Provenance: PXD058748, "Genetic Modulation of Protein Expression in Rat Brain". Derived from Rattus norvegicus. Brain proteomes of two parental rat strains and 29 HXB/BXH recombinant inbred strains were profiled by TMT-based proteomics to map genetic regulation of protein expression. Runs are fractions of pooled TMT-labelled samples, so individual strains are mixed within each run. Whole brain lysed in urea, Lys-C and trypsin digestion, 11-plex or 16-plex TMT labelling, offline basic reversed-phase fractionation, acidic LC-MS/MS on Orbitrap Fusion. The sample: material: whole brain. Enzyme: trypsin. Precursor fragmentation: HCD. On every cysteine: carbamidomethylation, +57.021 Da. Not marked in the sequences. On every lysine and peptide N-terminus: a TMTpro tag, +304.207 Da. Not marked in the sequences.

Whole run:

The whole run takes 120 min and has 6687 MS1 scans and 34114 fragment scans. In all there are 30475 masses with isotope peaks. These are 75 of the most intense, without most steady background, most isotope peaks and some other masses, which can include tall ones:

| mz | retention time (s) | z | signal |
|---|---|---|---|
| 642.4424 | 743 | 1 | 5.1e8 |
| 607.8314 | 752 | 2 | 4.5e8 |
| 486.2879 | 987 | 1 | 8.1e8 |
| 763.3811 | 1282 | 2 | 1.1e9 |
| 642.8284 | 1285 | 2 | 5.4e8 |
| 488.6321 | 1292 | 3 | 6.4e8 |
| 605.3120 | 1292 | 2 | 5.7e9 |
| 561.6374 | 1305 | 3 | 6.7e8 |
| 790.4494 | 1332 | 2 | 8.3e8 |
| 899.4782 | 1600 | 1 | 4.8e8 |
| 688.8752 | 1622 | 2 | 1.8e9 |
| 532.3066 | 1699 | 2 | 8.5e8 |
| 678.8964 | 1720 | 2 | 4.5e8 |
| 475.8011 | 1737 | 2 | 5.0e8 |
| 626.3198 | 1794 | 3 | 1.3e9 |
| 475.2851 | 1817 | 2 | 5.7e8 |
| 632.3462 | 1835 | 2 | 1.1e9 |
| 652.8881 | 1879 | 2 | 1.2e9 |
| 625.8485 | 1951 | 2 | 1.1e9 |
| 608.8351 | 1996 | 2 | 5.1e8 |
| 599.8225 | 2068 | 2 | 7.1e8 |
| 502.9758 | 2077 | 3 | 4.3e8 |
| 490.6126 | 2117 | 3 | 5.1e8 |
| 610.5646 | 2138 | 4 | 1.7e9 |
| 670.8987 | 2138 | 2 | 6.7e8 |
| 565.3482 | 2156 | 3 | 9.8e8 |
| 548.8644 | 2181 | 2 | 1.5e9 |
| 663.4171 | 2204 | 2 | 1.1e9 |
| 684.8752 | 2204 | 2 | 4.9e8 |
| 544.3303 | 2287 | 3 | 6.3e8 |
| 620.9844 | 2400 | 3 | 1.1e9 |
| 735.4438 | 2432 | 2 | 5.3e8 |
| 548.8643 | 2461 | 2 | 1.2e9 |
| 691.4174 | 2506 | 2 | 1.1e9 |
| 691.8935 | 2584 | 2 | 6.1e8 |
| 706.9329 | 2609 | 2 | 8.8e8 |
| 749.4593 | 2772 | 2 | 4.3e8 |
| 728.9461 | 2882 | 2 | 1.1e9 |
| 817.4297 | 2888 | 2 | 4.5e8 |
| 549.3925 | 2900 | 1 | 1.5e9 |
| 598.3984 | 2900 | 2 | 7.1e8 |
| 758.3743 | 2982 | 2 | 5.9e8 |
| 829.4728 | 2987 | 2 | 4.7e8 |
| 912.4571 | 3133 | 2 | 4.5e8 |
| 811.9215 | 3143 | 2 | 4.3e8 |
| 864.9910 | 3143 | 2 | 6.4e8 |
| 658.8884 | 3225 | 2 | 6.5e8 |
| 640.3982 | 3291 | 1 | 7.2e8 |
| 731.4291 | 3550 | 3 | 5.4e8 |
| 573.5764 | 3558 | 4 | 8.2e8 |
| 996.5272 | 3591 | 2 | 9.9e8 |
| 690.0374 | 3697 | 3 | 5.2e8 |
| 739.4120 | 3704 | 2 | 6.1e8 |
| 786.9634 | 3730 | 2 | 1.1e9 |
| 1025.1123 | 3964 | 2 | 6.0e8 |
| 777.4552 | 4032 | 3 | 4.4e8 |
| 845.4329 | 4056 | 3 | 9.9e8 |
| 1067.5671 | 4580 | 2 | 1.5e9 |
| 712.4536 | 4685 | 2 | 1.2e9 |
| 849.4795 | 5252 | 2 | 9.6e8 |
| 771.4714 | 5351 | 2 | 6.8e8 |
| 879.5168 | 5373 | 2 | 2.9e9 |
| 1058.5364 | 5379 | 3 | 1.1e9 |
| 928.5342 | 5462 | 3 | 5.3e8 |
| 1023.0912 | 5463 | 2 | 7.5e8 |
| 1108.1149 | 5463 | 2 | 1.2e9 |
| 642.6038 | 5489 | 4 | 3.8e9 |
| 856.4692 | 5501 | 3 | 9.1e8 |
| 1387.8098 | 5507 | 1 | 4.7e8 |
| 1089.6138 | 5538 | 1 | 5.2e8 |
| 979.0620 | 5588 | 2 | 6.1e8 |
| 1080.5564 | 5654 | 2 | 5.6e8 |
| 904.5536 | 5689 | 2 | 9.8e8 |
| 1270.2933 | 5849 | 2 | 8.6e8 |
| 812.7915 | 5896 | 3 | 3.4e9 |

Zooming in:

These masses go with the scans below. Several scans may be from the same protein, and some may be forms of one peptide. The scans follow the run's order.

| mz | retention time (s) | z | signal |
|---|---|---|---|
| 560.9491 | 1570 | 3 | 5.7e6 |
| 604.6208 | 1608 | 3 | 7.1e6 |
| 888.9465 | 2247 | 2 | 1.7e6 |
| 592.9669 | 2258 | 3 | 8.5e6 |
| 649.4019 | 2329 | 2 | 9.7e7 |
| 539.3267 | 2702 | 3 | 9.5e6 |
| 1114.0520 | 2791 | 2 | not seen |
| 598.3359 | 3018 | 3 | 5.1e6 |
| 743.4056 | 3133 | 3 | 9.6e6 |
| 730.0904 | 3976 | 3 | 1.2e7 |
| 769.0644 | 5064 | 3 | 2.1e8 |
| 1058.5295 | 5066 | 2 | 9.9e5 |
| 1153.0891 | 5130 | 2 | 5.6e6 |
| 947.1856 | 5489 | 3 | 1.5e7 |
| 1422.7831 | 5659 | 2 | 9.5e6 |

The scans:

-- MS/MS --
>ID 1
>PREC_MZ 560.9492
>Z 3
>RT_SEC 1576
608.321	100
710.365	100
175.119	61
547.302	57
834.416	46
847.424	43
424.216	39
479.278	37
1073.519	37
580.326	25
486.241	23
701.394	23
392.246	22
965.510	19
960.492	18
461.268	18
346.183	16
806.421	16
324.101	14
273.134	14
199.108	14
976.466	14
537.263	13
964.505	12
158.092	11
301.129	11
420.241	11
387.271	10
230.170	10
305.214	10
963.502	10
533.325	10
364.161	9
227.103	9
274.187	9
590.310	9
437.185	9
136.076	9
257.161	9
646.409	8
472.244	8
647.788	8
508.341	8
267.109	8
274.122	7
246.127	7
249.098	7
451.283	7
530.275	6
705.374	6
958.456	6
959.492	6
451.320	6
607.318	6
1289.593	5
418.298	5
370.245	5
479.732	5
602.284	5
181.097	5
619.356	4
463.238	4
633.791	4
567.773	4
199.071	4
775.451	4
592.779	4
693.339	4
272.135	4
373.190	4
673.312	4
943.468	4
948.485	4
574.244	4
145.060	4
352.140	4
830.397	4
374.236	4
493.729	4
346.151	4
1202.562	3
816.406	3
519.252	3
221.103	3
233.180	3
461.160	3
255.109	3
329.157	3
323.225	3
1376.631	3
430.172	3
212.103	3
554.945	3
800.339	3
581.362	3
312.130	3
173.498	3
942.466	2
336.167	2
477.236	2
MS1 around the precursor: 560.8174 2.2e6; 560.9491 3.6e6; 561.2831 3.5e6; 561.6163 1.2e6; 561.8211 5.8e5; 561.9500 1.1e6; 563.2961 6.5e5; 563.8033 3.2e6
Possible identities: {"SSEPEHYCLVR": "99%"}
Protein: Inositol-trisphosphate 3-kinase A (Itpka, P17105)
Interpreted peaks: imm(Y) 136.076; y(1)-NH3 158.092; y(1) 175.119; internal EP-CO 199.108; internal EP 227.103; internal CL-CO 246.127; internal EH-H2O 249.098; y(2)-NH3 257.161; internal EH 267.109; internal HY-CO 273.134; internal CL 274.122; y(2) 274.187; internal HY 301.129; whole tag 305.214; internal YC 324.101; internal PEH-H2O 346.151; internal PEH 364.161; y(3)-NH3 370.245; internal CLV 373.190; y(3) 387.271; b(1) 392.246; y(6)^2+ 424.216; internal EHY 430.172; internal YCL 437.185; a(2) 451.283; internal HYC 461.160; b(2)-H2O 461.268; b(6)-H2O^2+ 477.236; b(2) 479.278; y(7)-H2O^2+ 479.732; b(6)^2+ 486.241; y(4)-NH3 530.275; y(8)^2+ 537.263; y(4) 547.302; precursor-H2O^3+ 554.945; b(7)^2+ 567.773; internal HYCL 574.244; a(3) 580.326; b(3)-H2O 590.310; y(9)-H2O^2+ 592.779; b(3) 608.321; b(8)^2+ 647.788; y(5)-NH3 693.339; b(4) 705.374; y(5) 710.365; internal PEHYCL 800.339; a(5) 806.421; b(5)-H2O 816.406; y(6)-NH3 830.397; b(5) 834.416; y(6) 847.424; y(7)-H2O 958.456; y(7) 976.466; y(8) 1073.519; y(9) 1202.562; y(10) 1289.593

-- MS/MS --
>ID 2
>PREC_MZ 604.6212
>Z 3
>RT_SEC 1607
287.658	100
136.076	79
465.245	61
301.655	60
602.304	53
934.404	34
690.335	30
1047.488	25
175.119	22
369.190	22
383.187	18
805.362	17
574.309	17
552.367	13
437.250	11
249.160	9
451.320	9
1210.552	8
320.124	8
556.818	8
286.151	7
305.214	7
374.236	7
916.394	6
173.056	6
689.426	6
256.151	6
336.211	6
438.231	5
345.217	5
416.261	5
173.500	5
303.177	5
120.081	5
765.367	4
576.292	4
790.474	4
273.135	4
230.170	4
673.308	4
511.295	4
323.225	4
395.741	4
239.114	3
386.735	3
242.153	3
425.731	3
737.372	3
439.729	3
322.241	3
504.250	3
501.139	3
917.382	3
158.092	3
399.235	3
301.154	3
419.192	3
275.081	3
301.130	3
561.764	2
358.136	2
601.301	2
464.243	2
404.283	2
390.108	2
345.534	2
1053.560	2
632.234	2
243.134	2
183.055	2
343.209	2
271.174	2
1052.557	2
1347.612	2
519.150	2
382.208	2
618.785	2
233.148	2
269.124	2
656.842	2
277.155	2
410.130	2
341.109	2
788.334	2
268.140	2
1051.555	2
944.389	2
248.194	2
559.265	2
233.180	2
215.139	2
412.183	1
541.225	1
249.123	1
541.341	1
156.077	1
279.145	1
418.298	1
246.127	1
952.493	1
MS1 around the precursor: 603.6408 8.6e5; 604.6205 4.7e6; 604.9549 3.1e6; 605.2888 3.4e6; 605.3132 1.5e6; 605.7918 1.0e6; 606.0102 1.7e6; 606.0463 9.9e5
Possible identities: {"CHYIEDNCLQR": "99%"}
Protein: ATP synthase subunit s, mitochondrial (Dmac2l, Q5XIM4)
Interpreted peaks: imm(Y) 136.076; y(1)-NH3 158.092; y(1) 175.119; internal IE-CO 215.139; internal IE 243.134; internal YI-CO 249.160; internal HY-CO 273.135; internal NC 275.081; internal YI 277.155; y(2)-NH3 286.151; internal HY 301.130; b(2)^2+ 301.655; y(2) 303.177; whole tag 305.214; b(3)^2+ 383.187; internal DNC 390.108; y(3)-NH3 399.235; y(3) 416.261; a(1) 437.250; b(4)^2+ 439.729; b(1) 465.245; b(5)^2+ 504.250; internal EDNC 519.150; y(4)-NH3 559.265; b(6)^2+ 561.764; a(2) 574.309; y(4) 576.292; b(2) 602.304; b(7)^2+ 618.785; y(5)-NH3 673.308; y(5) 690.335; a(3) 737.372; b(3) 765.367; y(6)-NH3 788.334; y(6) 805.362; y(7)-H2O 916.394; y(7)-NH3 917.382; y(7) 934.404; y(8) 1047.488; y(9) 1210.552; y(10) 1347.612

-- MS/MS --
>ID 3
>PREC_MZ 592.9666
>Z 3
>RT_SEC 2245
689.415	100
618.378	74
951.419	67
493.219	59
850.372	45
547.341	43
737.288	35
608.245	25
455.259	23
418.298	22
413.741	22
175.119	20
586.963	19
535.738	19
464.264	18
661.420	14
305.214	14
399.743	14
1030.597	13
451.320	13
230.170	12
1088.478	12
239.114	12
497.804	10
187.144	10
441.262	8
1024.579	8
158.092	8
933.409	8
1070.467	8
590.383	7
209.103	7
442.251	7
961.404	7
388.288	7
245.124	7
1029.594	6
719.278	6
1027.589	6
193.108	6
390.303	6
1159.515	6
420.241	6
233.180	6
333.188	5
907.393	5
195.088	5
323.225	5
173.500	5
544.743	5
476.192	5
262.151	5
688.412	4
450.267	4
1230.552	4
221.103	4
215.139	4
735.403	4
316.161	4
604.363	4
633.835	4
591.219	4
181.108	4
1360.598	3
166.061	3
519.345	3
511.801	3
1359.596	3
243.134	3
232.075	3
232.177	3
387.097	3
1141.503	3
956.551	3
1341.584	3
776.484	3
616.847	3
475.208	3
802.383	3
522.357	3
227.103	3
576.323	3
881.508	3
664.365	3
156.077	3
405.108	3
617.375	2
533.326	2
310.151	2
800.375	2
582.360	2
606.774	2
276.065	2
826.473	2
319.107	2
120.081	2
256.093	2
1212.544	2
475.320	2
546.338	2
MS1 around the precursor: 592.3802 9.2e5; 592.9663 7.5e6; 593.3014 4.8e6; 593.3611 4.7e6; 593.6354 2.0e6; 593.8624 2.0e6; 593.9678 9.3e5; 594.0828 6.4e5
Possible identities: {"LEAAHTLEDCASR": "99%"}
Protein: Kinesin light chain (Klc2, A0A8I5Y868)
Interpreted peaks: y(1)-NH3 158.092; y(1) 175.119; internal AH-CO 181.108; internal TL-CO 187.144; internal AH 209.103; internal TL 215.139; internal HT-H2O 221.103; internal CA 232.075; internal HT 239.114; internal LE 243.134; y(2)-NH3 245.124; y(2) 262.151; internal DC 276.065; whole tag 305.214; internal AHT 310.151; y(3)-NH3 316.161; internal CAS 319.107; y(3) 333.188; internal EDC-H2O 387.097; a(1) 390.303; internal EDC 405.108; b(5)^2+ 413.741; b(1) 418.298; b(6)-H2O^2+ 455.259; b(6)^2+ 464.264; y(4)-H2O 475.208; y(4)-NH3 476.192; y(4) 493.219; b(7)-H2O^2+ 511.801; a(2) 519.345; y(9)-H2O^2+ 535.738; y(9)^2+ 544.743; b(2) 547.341; b(8)-H2O^2+ 576.323; precursor-H2O^3+ 586.963; a(3) 590.383; y(5)-NH3 591.219; y(11)-H2O^2+ 606.774; y(5) 608.245; b(3) 618.378; b(9)-H2O^2+ 633.835; a(4) 661.420; b(4) 689.415; y(6)-H2O 719.278; y(6) 737.288; b(5) 826.473; y(7) 850.372; y(8)-H2O 933.409; y(8) 951.419; y(9)-H2O 1070.467; y(9) 1088.478; y(10)-H2O 1141.503; y(10) 1159.515; y(11)-H2O 1212.544; y(11) 1230.552; y(12)-H2O 1341.584; y(12) 1359.596; y(12) isotope 1360.598

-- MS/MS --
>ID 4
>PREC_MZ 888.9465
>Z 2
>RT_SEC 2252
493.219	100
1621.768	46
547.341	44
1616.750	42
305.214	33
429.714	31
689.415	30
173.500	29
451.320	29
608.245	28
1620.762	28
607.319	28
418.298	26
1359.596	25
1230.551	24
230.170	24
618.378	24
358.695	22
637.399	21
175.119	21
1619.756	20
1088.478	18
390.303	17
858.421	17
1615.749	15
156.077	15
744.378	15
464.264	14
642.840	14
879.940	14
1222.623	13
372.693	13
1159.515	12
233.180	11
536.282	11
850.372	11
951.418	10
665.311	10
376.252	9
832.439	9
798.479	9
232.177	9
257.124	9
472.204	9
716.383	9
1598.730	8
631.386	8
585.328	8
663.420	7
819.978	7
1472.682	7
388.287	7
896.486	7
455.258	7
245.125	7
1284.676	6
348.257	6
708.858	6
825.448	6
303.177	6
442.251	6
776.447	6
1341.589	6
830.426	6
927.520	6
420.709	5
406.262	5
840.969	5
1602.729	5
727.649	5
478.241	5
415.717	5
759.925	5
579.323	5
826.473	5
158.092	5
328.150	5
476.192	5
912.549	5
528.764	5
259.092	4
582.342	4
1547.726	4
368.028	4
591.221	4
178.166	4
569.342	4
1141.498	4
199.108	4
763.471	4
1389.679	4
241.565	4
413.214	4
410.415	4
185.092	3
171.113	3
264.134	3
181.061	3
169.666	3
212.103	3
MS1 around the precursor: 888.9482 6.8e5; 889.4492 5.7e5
The same neutral mass as scan 3, in a different charge state and at about the same time. Recurring here: scan 3's y(4), y(5), y(7), y(8), y(9), y(10), y(11) and y(12).
Possible identities: {"LEAAHTLEDCASR": "99%"}
Protein: Kinesin light chain (Klc2, A0A8I5Y868)
Interpreted peaks: y(1)-NH3 158.092; y(1) 175.119; y(2)-NH3 245.125; whole tag 305.214; a(1) 390.303; b(1) 418.298; b(6)-H2O^2+ 455.258; b(6)^2+ 464.264; y(4)-NH3 476.192; y(4) 493.219; b(2) 547.341; b(8)^2+ 585.328; y(5)-NH3 591.221; y(5) 608.245; b(3) 618.378; b(9)^2+ 642.840; b(4) 689.415; a(5) 798.479; b(5) 826.473; y(7) 850.372; precursor-H2O^2+ 879.940; b(6) 927.520; y(8) 951.418; y(9) 1088.478; y(10)-H2O 1141.498; y(10) 1159.515; y(11) 1230.551; b(9) 1284.676; y(12)-H2O 1341.589; y(12) 1359.596

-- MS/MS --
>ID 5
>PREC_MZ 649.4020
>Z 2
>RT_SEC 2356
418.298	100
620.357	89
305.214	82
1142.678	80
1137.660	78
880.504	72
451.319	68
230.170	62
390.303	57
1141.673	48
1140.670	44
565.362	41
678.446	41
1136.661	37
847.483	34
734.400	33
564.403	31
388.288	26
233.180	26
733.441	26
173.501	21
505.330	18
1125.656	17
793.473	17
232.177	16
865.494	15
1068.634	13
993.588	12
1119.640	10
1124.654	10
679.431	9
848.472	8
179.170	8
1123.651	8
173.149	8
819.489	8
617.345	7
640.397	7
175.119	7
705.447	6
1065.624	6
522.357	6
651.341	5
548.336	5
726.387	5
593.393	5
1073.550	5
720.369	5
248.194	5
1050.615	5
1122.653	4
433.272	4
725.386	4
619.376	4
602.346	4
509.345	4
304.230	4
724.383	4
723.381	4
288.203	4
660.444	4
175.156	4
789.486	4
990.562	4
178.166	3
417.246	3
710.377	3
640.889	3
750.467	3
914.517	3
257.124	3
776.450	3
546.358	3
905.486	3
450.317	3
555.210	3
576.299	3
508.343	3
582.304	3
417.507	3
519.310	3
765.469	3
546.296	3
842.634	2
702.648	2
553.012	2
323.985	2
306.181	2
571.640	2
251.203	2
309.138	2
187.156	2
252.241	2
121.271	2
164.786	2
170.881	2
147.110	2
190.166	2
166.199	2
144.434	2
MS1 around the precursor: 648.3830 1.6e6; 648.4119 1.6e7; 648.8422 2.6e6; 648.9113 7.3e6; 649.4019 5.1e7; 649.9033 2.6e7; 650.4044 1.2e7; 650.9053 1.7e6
Possible identities: {"LSDLGGK": "99%"}
Protein: RCG44871 (rCG_44871, A6I4S2)
Interpreted peaks: whole tag 305.214; a(1) 390.303; b(1) 418.298; y(1) 451.319; b(2) 505.330; y(2) 508.343; y(3)-NH3 548.336; y(3) 565.362; b(3)-H2O 602.346; b(3) 620.357; precursor-H2O^2+ 640.397; precursor-NH3^2+ 640.889; y(4) 678.446; a(4) 705.447; b(4) 733.441; y(5)-NH3 776.450; y(5) 793.473; a(6) 819.489; b(6) 847.483; y(6) 880.504

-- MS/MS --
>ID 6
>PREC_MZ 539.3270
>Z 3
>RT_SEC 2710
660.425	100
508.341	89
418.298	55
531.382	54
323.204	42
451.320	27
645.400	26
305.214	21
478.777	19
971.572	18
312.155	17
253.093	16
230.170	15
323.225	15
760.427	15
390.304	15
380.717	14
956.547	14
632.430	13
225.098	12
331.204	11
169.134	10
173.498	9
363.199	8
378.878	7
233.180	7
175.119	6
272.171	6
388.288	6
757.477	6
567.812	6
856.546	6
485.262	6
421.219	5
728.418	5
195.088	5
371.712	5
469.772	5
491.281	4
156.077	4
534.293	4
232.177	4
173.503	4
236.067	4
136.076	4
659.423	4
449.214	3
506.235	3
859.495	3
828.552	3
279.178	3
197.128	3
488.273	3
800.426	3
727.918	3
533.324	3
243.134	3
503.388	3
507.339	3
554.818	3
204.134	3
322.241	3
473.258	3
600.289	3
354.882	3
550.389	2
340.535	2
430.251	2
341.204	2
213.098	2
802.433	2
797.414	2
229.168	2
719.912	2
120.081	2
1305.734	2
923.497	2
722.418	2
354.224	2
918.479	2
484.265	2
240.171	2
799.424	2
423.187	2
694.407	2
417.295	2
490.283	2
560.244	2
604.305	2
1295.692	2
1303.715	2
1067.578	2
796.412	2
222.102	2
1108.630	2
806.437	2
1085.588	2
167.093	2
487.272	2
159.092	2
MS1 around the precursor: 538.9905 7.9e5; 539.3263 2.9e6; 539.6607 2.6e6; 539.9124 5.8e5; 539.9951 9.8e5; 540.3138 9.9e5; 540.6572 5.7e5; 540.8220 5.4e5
Possible identities: {"LLEPVDHGK": "99%"}
Protein: Probable ATP-dependent RNA helicase DDX46 (Ddx46, Q62780)
Interpreted peaks: internal HG-CO 167.093; internal PV-CO 169.134; internal HG 195.088; internal PV 197.128; internal DH-CO 225.098; internal LE 243.134; internal DH 253.093; whole tag 305.214; internal PVD 312.155; y(3)^2+ 323.204; y(4)-H2O^2+ 371.712; y(4)^2+ 380.717; a(1) 390.304; b(1) 418.298; y(5)^2+ 430.251; internal PVDH 449.214; y(1) 451.320; y(6)-H2O^2+ 469.772; y(6)^2+ 478.777; a(2) 503.388; internal PVDHG 506.235; y(2) 508.341; b(2) 531.382; precursor-H2O^3+ 533.324; y(7)-H2O^2+ 534.293; b(7)^2+ 554.818; a(3) 632.430; y(3) 645.400; b(3) 660.425; b(4) 757.477; y(4) 760.427; a(5) 828.552; b(5) 856.546; y(5) 859.495; y(6) 956.547; b(6) 971.572; y(7)-H2O 1067.578; y(7) 1085.588; b(7) 1108.630

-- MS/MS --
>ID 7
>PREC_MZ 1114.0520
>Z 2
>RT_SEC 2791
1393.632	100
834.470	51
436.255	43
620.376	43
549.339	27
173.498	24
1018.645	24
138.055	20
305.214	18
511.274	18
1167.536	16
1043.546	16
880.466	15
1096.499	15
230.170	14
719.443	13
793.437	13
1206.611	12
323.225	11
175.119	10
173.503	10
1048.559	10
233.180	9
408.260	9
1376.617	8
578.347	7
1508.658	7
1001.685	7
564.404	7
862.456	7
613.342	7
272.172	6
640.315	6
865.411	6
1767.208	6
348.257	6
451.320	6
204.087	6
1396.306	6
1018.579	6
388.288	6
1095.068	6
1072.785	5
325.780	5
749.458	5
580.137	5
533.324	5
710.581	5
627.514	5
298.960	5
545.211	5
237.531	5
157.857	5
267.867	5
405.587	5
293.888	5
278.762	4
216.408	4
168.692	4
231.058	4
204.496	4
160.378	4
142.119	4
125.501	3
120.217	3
Possible identities: {"MLAVDPEAPTEEEHAQR": "99%"}
Protein: Inositol-trisphosphate 3-kinase A (Itpka, P17105)
Interpreted peaks: y(1) 175.119; whole tag 305.214; a(1) 408.260; b(1) 436.255; y(4) 511.274; b(2) 549.339; b(3) 620.376; y(5) 640.315; b(4) 719.443; b(5) 834.470; y(9) 1096.499; y(10) 1167.536; y(12)-NH3 1376.617; y(12) 1393.632; y(13) 1508.658

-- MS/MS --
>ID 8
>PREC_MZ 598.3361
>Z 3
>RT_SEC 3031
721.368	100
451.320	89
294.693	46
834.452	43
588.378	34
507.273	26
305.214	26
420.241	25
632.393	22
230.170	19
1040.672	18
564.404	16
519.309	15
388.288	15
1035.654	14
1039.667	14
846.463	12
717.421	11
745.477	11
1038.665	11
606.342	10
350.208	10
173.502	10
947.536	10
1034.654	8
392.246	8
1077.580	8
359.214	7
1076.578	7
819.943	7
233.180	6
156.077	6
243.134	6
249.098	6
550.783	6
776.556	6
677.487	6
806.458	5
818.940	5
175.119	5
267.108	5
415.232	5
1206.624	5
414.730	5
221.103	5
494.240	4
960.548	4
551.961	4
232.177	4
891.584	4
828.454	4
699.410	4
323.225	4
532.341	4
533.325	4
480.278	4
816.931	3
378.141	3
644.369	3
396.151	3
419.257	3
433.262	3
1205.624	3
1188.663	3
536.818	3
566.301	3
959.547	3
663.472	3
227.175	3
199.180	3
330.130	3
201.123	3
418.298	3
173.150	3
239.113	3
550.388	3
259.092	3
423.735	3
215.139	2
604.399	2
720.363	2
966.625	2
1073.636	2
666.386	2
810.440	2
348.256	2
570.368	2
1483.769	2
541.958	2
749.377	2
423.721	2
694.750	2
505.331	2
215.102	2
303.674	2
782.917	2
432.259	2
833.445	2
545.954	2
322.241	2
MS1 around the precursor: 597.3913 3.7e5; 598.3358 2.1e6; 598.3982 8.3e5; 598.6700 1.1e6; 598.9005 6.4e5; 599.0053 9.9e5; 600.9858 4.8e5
Possible identities: {"SDVDLLEEHK": "99%"}
Protein: Dishevelled associated activator of morphogenesis 2 (Daam2, A0A0G2K988)
Interpreted peaks: internal LL-CO 199.180; internal DV 215.102; internal LE-CO 215.139; internal LL 227.175; internal EH-CO 239.113; internal LE 243.134; internal EH-H2O 249.098; internal EE 259.092; internal EH 267.108; y(2)^2+ 294.693; whole tag 305.214; internal DVD 330.130; y(3)-H2O^2+ 350.208; y(3)^2+ 359.214; internal EEH-H2O 378.141; b(1) 392.246; internal EEH 396.151; y(4)-H2O^2+ 414.730; y(4)-H2O^2+ isotope 415.232; y(4)^2+ 423.735; y(1) 451.320; y(5)^2+ 480.278; b(2) 507.273; y(6)^2+ 536.818; y(2)-H2O 570.368; y(2) 588.378; b(3) 606.342; y(3)-H2O 699.410; y(3) 717.421; b(4) 721.368; a(5) 806.458; y(4)-H2O 828.454; b(5) 834.452; y(4) 846.463; b(6) 947.536; y(5) 959.547; b(7) 1076.578; b(7) isotope 1077.580; b(8) 1205.624

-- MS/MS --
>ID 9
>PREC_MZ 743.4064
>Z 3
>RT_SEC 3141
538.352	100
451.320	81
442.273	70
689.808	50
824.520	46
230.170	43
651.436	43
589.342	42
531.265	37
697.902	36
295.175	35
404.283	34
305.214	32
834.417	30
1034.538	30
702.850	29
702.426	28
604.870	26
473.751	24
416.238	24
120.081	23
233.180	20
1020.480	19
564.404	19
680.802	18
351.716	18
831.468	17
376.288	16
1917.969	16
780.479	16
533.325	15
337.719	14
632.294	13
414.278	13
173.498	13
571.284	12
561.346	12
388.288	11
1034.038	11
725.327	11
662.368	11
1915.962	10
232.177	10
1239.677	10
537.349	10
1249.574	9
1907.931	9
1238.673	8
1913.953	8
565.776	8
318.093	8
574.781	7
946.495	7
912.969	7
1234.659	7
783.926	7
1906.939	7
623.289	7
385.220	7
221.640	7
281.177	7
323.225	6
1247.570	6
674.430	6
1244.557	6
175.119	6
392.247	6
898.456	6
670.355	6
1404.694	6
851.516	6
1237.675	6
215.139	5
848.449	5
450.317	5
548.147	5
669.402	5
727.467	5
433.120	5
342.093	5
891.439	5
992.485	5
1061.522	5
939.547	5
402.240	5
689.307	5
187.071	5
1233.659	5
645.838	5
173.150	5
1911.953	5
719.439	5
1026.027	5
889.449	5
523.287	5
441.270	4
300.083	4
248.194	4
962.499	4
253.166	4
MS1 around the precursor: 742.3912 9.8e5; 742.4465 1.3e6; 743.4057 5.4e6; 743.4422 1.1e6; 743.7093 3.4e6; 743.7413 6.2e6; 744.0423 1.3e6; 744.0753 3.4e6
Possible identities: {"VEEGDGEIRDPYLK": "99%"}
Protein: Adenylate cyclase type 2 (Adcy2, P26769)
Interpreted peaks: whole tag 305.214; a(1) 376.288; internal IRD 385.220; b(1) 404.283; y(1) 451.320; b(2) 533.325; y(2) 564.404; y(7)^2+ 604.870; b(3) 662.368; y(9)^2+ 697.902; b(10)^2+ 702.850; y(3) 727.467; y(11)^2+ 783.926; y(4) 824.520; b(5) 834.417; y(12)^2+ 848.449; b(13)^2+ 889.449; b(6) 891.439; y(13)^2+ 912.969; y(5) 939.547; a(7) 992.485; b(7) 1020.480; b(10) 1404.694

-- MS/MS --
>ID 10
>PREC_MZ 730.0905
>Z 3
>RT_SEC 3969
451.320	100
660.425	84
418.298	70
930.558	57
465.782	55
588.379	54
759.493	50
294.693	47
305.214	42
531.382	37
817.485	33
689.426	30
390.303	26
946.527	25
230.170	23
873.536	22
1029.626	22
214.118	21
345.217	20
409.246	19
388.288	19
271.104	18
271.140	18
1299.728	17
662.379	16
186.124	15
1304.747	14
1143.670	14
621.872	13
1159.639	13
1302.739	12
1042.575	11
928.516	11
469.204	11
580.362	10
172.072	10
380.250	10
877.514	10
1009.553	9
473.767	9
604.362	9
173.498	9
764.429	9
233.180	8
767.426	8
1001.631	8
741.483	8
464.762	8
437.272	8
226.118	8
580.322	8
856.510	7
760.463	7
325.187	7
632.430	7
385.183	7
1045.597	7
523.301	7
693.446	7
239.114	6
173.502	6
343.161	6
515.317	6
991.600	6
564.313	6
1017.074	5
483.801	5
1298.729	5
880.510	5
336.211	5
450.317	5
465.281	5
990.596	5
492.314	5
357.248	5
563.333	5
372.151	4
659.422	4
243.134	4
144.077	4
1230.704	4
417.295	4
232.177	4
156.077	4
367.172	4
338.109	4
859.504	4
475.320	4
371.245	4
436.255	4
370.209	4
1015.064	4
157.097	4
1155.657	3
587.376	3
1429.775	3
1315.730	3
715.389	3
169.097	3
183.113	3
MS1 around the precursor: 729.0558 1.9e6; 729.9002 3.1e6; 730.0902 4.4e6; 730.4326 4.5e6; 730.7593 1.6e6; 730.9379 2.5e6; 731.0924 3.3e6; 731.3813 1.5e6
Possible identities: {"ILEVNGVNVEGATHK": "99%"}
Protein: Sorting nexin-27 (Snx27, Q8K4V4)
Interpreted peaks: internal NG-CO 144.077; internal GV 157.097; internal NG 172.072; internal VN-CO 186.124; internal VN 214.118; internal TH 239.114; internal LE 243.134; internal VNG 271.140; y(2)^2+ 294.693; whole tag 305.214; y(3)-H2O^2+ 336.211; internal EVN 343.161; y(3)^2+ 345.217; internal GATH 367.172; internal VNGV 370.209; internal NGVN 385.183; a(1) 390.303; y(5)^2+ 409.246; b(1) 418.298; y(1) 451.320; y(6)-H2O^2+ 464.762; y(6)^2+ 473.767; y(7)^2+ 523.301; b(2) 531.382; y(8)^2+ 580.322; y(2) 588.379; a(3) 632.430; b(3) 660.425; y(3) 689.426; y(11)^2+ 715.389; b(4)-H2O 741.483; b(4) 759.493; y(4) 760.463; y(5) 817.485; b(5)-NH3 856.510; b(5) 873.536; y(6)-H2O 928.516; b(6) 930.558; y(6) 946.527; a(7) 1001.631; b(7) 1029.626; y(7) 1045.597; b(8) 1143.670; y(8) 1159.639; y(10) 1315.730; y(11) 1429.775
Apparently also in the isolation window: IGEYLEK (2+, m/z 730.43): b(2) 475.320; y(2) 580.362; b(3) 604.362; y(3) 693.446; b(4) 767.426; b(5) 880.510; b(6) 1009.553; y(6) 1042.575

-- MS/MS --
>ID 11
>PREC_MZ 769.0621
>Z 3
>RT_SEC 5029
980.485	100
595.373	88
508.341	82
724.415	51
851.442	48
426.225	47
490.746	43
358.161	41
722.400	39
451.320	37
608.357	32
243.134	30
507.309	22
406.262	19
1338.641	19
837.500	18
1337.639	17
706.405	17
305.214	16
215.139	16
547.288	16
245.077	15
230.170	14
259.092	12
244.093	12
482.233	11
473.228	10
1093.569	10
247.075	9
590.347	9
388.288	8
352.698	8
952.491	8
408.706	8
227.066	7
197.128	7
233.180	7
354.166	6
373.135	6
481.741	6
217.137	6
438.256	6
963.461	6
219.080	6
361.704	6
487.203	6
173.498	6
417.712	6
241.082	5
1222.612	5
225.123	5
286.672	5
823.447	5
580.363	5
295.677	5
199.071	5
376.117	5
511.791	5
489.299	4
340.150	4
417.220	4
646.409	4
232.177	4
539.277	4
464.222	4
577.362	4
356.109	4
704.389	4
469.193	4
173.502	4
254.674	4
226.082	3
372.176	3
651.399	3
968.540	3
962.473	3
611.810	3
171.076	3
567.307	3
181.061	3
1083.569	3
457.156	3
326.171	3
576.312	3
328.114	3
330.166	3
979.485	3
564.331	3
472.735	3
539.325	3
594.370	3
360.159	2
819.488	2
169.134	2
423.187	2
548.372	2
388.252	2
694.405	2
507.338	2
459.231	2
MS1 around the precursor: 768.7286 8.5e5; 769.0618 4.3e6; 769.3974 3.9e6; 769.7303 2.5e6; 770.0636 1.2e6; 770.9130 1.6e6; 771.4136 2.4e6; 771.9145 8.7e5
Possible identities: {"TTTNEELEDMLESGK": "99%"}
Protein: Syntaxin-1B (Stx1b, P61265)
Interpreted peaks: internal EL-CO 215.139; internal DM-CO 219.080; internal EL-H2O 225.123; internal NE-H2O 226.082; internal ED-H2O 227.066; internal EE-H2O 241.082; internal EL 243.134; internal NE 244.093; internal ED 245.077; internal DM 247.075; y(2)^2+ 254.674; internal EE 259.092; whole tag 305.214; internal LES 330.166; internal LED-H2O 340.150; internal EEL-H2O 354.166; internal LED 358.161; internal DML 360.159; internal EEL 372.176; internal NEE 373.135; internal EDM 376.117; b(1) 406.262; y(1) 451.320; internal ELED 487.203; b(2)-H2O 489.299; b(2) 507.309; y(2) 508.341; y(3)-H2O 577.362; a(3) 580.363; b(3)-H2O 590.347; y(3) 595.373; b(3) 608.357; a(4) 694.405; b(4)-H2O 704.389; y(4)-H2O 706.405; b(4) 722.400; y(4) 724.415; y(5)-H2O 819.488; a(5) 823.447; y(5) 837.500; b(5) 851.442; a(6) 952.491; b(6)-H2O 962.473; b(6)-NH3 963.461; y(6) 968.540; b(6) 980.485; y(7) 1083.569; b(7) 1093.569; b(8) 1222.612; b(9) 1337.639; b(9) isotope 1338.641

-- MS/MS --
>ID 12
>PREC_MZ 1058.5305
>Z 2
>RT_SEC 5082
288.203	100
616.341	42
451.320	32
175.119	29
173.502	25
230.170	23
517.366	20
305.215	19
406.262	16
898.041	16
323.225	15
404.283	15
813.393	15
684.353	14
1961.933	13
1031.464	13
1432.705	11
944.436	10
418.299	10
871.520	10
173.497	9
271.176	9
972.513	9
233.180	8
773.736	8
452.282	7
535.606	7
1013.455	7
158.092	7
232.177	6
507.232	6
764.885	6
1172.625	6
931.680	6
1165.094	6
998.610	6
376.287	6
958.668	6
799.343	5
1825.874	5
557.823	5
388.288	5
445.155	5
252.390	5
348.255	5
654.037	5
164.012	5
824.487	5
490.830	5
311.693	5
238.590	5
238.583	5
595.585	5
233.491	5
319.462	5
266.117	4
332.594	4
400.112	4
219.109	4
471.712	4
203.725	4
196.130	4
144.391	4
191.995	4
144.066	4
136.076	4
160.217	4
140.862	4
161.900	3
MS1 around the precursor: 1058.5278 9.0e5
Possible identities: {"TYDEMSLIQDNVDLR": "99%"}
Protein: Transmembrane prolyl 4-hydroxylase (P4htm, A6I372)
Interpreted peaks: imm(Y) 136.076; y(1)-NH3 158.092; y(1) 175.119; y(2)-NH3 271.176; y(2) 288.203; whole tag 305.215; b(1) 406.262; y(5) 616.341; b(3) 684.353; b(4) 813.393; b(5) 944.436; y(8) 972.513; b(6)-H2O 1013.455; b(6) 1031.464; y(10) 1172.625; y(12) 1432.705

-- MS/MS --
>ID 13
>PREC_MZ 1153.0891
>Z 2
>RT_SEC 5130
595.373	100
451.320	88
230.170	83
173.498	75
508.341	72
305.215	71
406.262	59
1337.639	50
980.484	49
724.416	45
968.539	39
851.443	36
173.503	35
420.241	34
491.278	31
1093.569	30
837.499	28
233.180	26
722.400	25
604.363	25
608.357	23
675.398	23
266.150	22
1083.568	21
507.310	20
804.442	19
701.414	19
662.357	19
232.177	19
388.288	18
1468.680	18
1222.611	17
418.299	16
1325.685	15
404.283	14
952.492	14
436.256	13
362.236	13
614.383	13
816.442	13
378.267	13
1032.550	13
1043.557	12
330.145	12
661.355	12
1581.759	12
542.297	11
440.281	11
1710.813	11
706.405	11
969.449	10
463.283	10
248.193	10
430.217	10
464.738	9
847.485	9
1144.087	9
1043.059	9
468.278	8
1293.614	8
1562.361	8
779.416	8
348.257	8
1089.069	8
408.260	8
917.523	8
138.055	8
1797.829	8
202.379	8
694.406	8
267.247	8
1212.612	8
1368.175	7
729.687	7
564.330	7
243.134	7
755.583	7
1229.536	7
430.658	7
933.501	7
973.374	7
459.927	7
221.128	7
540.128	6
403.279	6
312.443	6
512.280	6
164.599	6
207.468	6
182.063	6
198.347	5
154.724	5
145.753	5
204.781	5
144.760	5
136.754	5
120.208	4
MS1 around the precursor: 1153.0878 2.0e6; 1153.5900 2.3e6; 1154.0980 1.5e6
The same neutral mass as scan 11, in a different charge state, but 2 min later. Recurring here: scan 11's b(9), y(1), y(2), y(3), y(4), y(5), y(6) and y(7).
Possible identities: {"TTTNEELEDMLESGK": "99%"}
Protein: Syntaxin-1B (Stx1b, P61265)
Interpreted peaks: internal EL 243.134; whole tag 305.215; a(1) 378.267; b(1) 406.262; y(1) 451.320; b(2) 507.310; y(2) 508.341; y(3) 595.373; b(3) 608.357; a(4) 694.406; y(4)-H2O 706.405; b(4) 722.400; y(4) 724.416; y(5) 837.499; b(5) 851.443; a(6) 952.492; y(6) 968.539; b(6) 980.484; y(7) 1083.568; b(7) 1093.569; precursor-H2O^2+ 1144.087; y(8) 1212.612; b(8) 1222.611; y(9) 1325.685; b(9) 1337.639; b(10) 1468.680; b(11) 1581.759; b(12) 1710.813; b(13) 1797.829

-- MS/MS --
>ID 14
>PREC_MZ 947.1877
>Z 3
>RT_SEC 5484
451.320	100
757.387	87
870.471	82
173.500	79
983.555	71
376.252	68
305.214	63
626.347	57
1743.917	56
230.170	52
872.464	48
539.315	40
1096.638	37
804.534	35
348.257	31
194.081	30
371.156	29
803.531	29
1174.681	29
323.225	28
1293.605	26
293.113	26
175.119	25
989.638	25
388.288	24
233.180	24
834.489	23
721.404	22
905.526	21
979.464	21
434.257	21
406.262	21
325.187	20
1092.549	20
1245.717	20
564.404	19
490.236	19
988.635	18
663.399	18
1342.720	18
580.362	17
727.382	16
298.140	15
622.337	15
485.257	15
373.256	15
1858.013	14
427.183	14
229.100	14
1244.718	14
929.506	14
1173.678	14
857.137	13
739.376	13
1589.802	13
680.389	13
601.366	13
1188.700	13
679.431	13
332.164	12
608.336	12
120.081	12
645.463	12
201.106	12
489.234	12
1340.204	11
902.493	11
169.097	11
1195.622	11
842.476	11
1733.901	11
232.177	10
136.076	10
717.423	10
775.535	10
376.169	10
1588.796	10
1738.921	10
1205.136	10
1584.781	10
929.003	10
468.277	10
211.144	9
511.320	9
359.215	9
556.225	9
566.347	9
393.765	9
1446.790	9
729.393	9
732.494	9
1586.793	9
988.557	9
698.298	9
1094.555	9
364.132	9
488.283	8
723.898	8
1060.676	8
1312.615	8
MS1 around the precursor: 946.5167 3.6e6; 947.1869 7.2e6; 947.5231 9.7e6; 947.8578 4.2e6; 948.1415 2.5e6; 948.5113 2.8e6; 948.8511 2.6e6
Possible identities: {"AYSMILLPAEEEAAVGARPDK": "99%"}
Protein: Capping protein regulator and myosin 1 linker 2 (Carmil2, A0A8I6AF10)
Interpreted peaks: imm(Y) 136.076; internal PAE 298.140; whole tag 305.214; internal SMI 332.164; a(1) 348.257; b(1) 376.252; internal PAEE 427.183; y(1) 451.320; a(2) 511.320; b(2) 539.315; internal PAEEE 556.225; y(2) 566.347; b(3)-H2O 608.336; b(3) 626.347; y(3) 663.399; y(11)^2+ 723.898; a(4) 729.393; b(4)-H2O 739.376; b(4) 757.387; a(5) 842.476; b(5) 870.471; y(14)^2+ 872.464; y(15)^2+ 929.003; y(15)^2+ isotope 929.506; b(6) 983.555; b(7) 1096.638; y(9) 1188.700; y(11) 1446.790; y(14) 1743.917

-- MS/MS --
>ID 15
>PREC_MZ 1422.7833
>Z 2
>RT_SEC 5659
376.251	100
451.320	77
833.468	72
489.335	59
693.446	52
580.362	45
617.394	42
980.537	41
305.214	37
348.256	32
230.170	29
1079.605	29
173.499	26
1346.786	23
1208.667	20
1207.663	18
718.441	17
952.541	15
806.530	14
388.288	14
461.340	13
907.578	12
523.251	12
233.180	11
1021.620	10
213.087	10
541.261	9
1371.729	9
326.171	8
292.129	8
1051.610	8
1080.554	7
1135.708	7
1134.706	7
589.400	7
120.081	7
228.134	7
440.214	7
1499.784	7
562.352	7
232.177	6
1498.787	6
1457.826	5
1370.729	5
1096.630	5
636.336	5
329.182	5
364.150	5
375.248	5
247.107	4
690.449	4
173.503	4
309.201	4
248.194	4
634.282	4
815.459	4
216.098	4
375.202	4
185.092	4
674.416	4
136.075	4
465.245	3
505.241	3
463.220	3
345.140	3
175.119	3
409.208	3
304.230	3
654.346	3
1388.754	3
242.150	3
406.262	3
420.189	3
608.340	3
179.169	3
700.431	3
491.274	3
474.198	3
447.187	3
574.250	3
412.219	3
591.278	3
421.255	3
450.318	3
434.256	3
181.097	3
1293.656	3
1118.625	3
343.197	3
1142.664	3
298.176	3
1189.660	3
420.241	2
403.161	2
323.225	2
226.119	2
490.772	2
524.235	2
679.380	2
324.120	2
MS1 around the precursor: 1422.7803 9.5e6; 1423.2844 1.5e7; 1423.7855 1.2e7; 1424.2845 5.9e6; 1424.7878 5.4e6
Possible identities: {"AIQTDFVQYQPDLNTILEK": "99%"}
Protein: Syntaphilin (Snph, B5DF41)
Interpreted peaks: imm(F) 120.081; imm(Y) 136.075; internal PD-CO 185.092; internal PD 213.087; internal NT 216.098; internal QP 226.119; internal VQ 228.134; internal IQ 242.150; internal QY 292.129; whole tag 305.214; internal PDL 326.171; internal LNT 329.182; internal IQT 343.197; internal QTD 345.140; a(1) 348.256; internal TDF 364.150; internal FVQ 375.202; b(1) 376.251; internal QYQ 420.189; internal PDLN 440.214; y(1) 451.320; a(2) 461.340; internal TDFV 463.220; b(2) 489.335; internal PDLNT 541.261; y(2)-H2O 562.352; y(2) 580.362; a(3) 589.400; b(3) 617.394; internal PDLNTI 654.346; a(4) 690.449; y(3) 693.446; b(4)-H2O 700.431; b(4) 718.441; y(4) 806.530; b(5)-H2O 815.459; b(5) 833.468; y(5) 907.578; a(6) 952.541; b(6) 980.537; y(6) 1021.620; a(7) 1051.610; b(7) 1079.605; y(7) 1134.706; y(7) isotope 1135.708; b(8)-H2O 1189.660; b(8) 1207.663; b(8) isotope 1208.667; y(9) 1346.786; b(9) 1370.729; y(10)-NH3 1457.826; b(10) 1498.787; b(10) isotope 1499.784

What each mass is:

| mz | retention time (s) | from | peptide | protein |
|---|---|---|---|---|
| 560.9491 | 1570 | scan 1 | SSEPEHYCLVR | Itpka |
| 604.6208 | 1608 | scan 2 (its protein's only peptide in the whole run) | CHYIEDNCLQR | Dmac2l (rests on one peptide) |
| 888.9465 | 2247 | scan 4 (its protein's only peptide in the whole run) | LEAAHTLEDCASR | Klc2 (rests on one peptide) |
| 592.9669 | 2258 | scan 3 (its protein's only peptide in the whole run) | LEAAHTLEDCASR | Klc2 (rests on one peptide) |
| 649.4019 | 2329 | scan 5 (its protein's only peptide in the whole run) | LSDLGGK | RCG44871 (A6I4S2) (rests on one peptide) |
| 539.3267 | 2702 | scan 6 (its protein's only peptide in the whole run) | LLEPVDHGK | Ddx46 (rests on one peptide) |
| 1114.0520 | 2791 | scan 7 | MLAVDPEAPTEEEHAQR | Itpka |
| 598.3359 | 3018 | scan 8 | SDVDLLEEHK | Daam2 |
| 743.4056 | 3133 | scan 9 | VEEGDGEIRDPYLK | Adcy2 |
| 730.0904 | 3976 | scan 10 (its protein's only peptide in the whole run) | ILEVNGVNVEGATHK | Snx27 (rests on one peptide) |
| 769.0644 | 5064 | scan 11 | TTTNEELEDMLESGK | Stx1b |
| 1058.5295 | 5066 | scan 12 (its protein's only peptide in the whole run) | TYDEMSLIQDNVDLR | P4htm (rests on one peptide) |
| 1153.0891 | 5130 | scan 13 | TTTNEELEDMLESGK | Stx1b |
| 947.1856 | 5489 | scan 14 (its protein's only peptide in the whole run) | AYSMILLPAEEEAAVGARPDK | Carmil2 (rests on one peptide) |
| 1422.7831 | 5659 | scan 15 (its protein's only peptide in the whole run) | AIQTDFVQYQPDLNTILEK | Snph (rests on one peptide) |

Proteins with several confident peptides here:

- Scans 1 and 7: 2 peptides of Inositol-trisphosphate 3-kinase A (Itpka, P17105). These scans cover residues 209-219 and 290-306 of its 459 residues.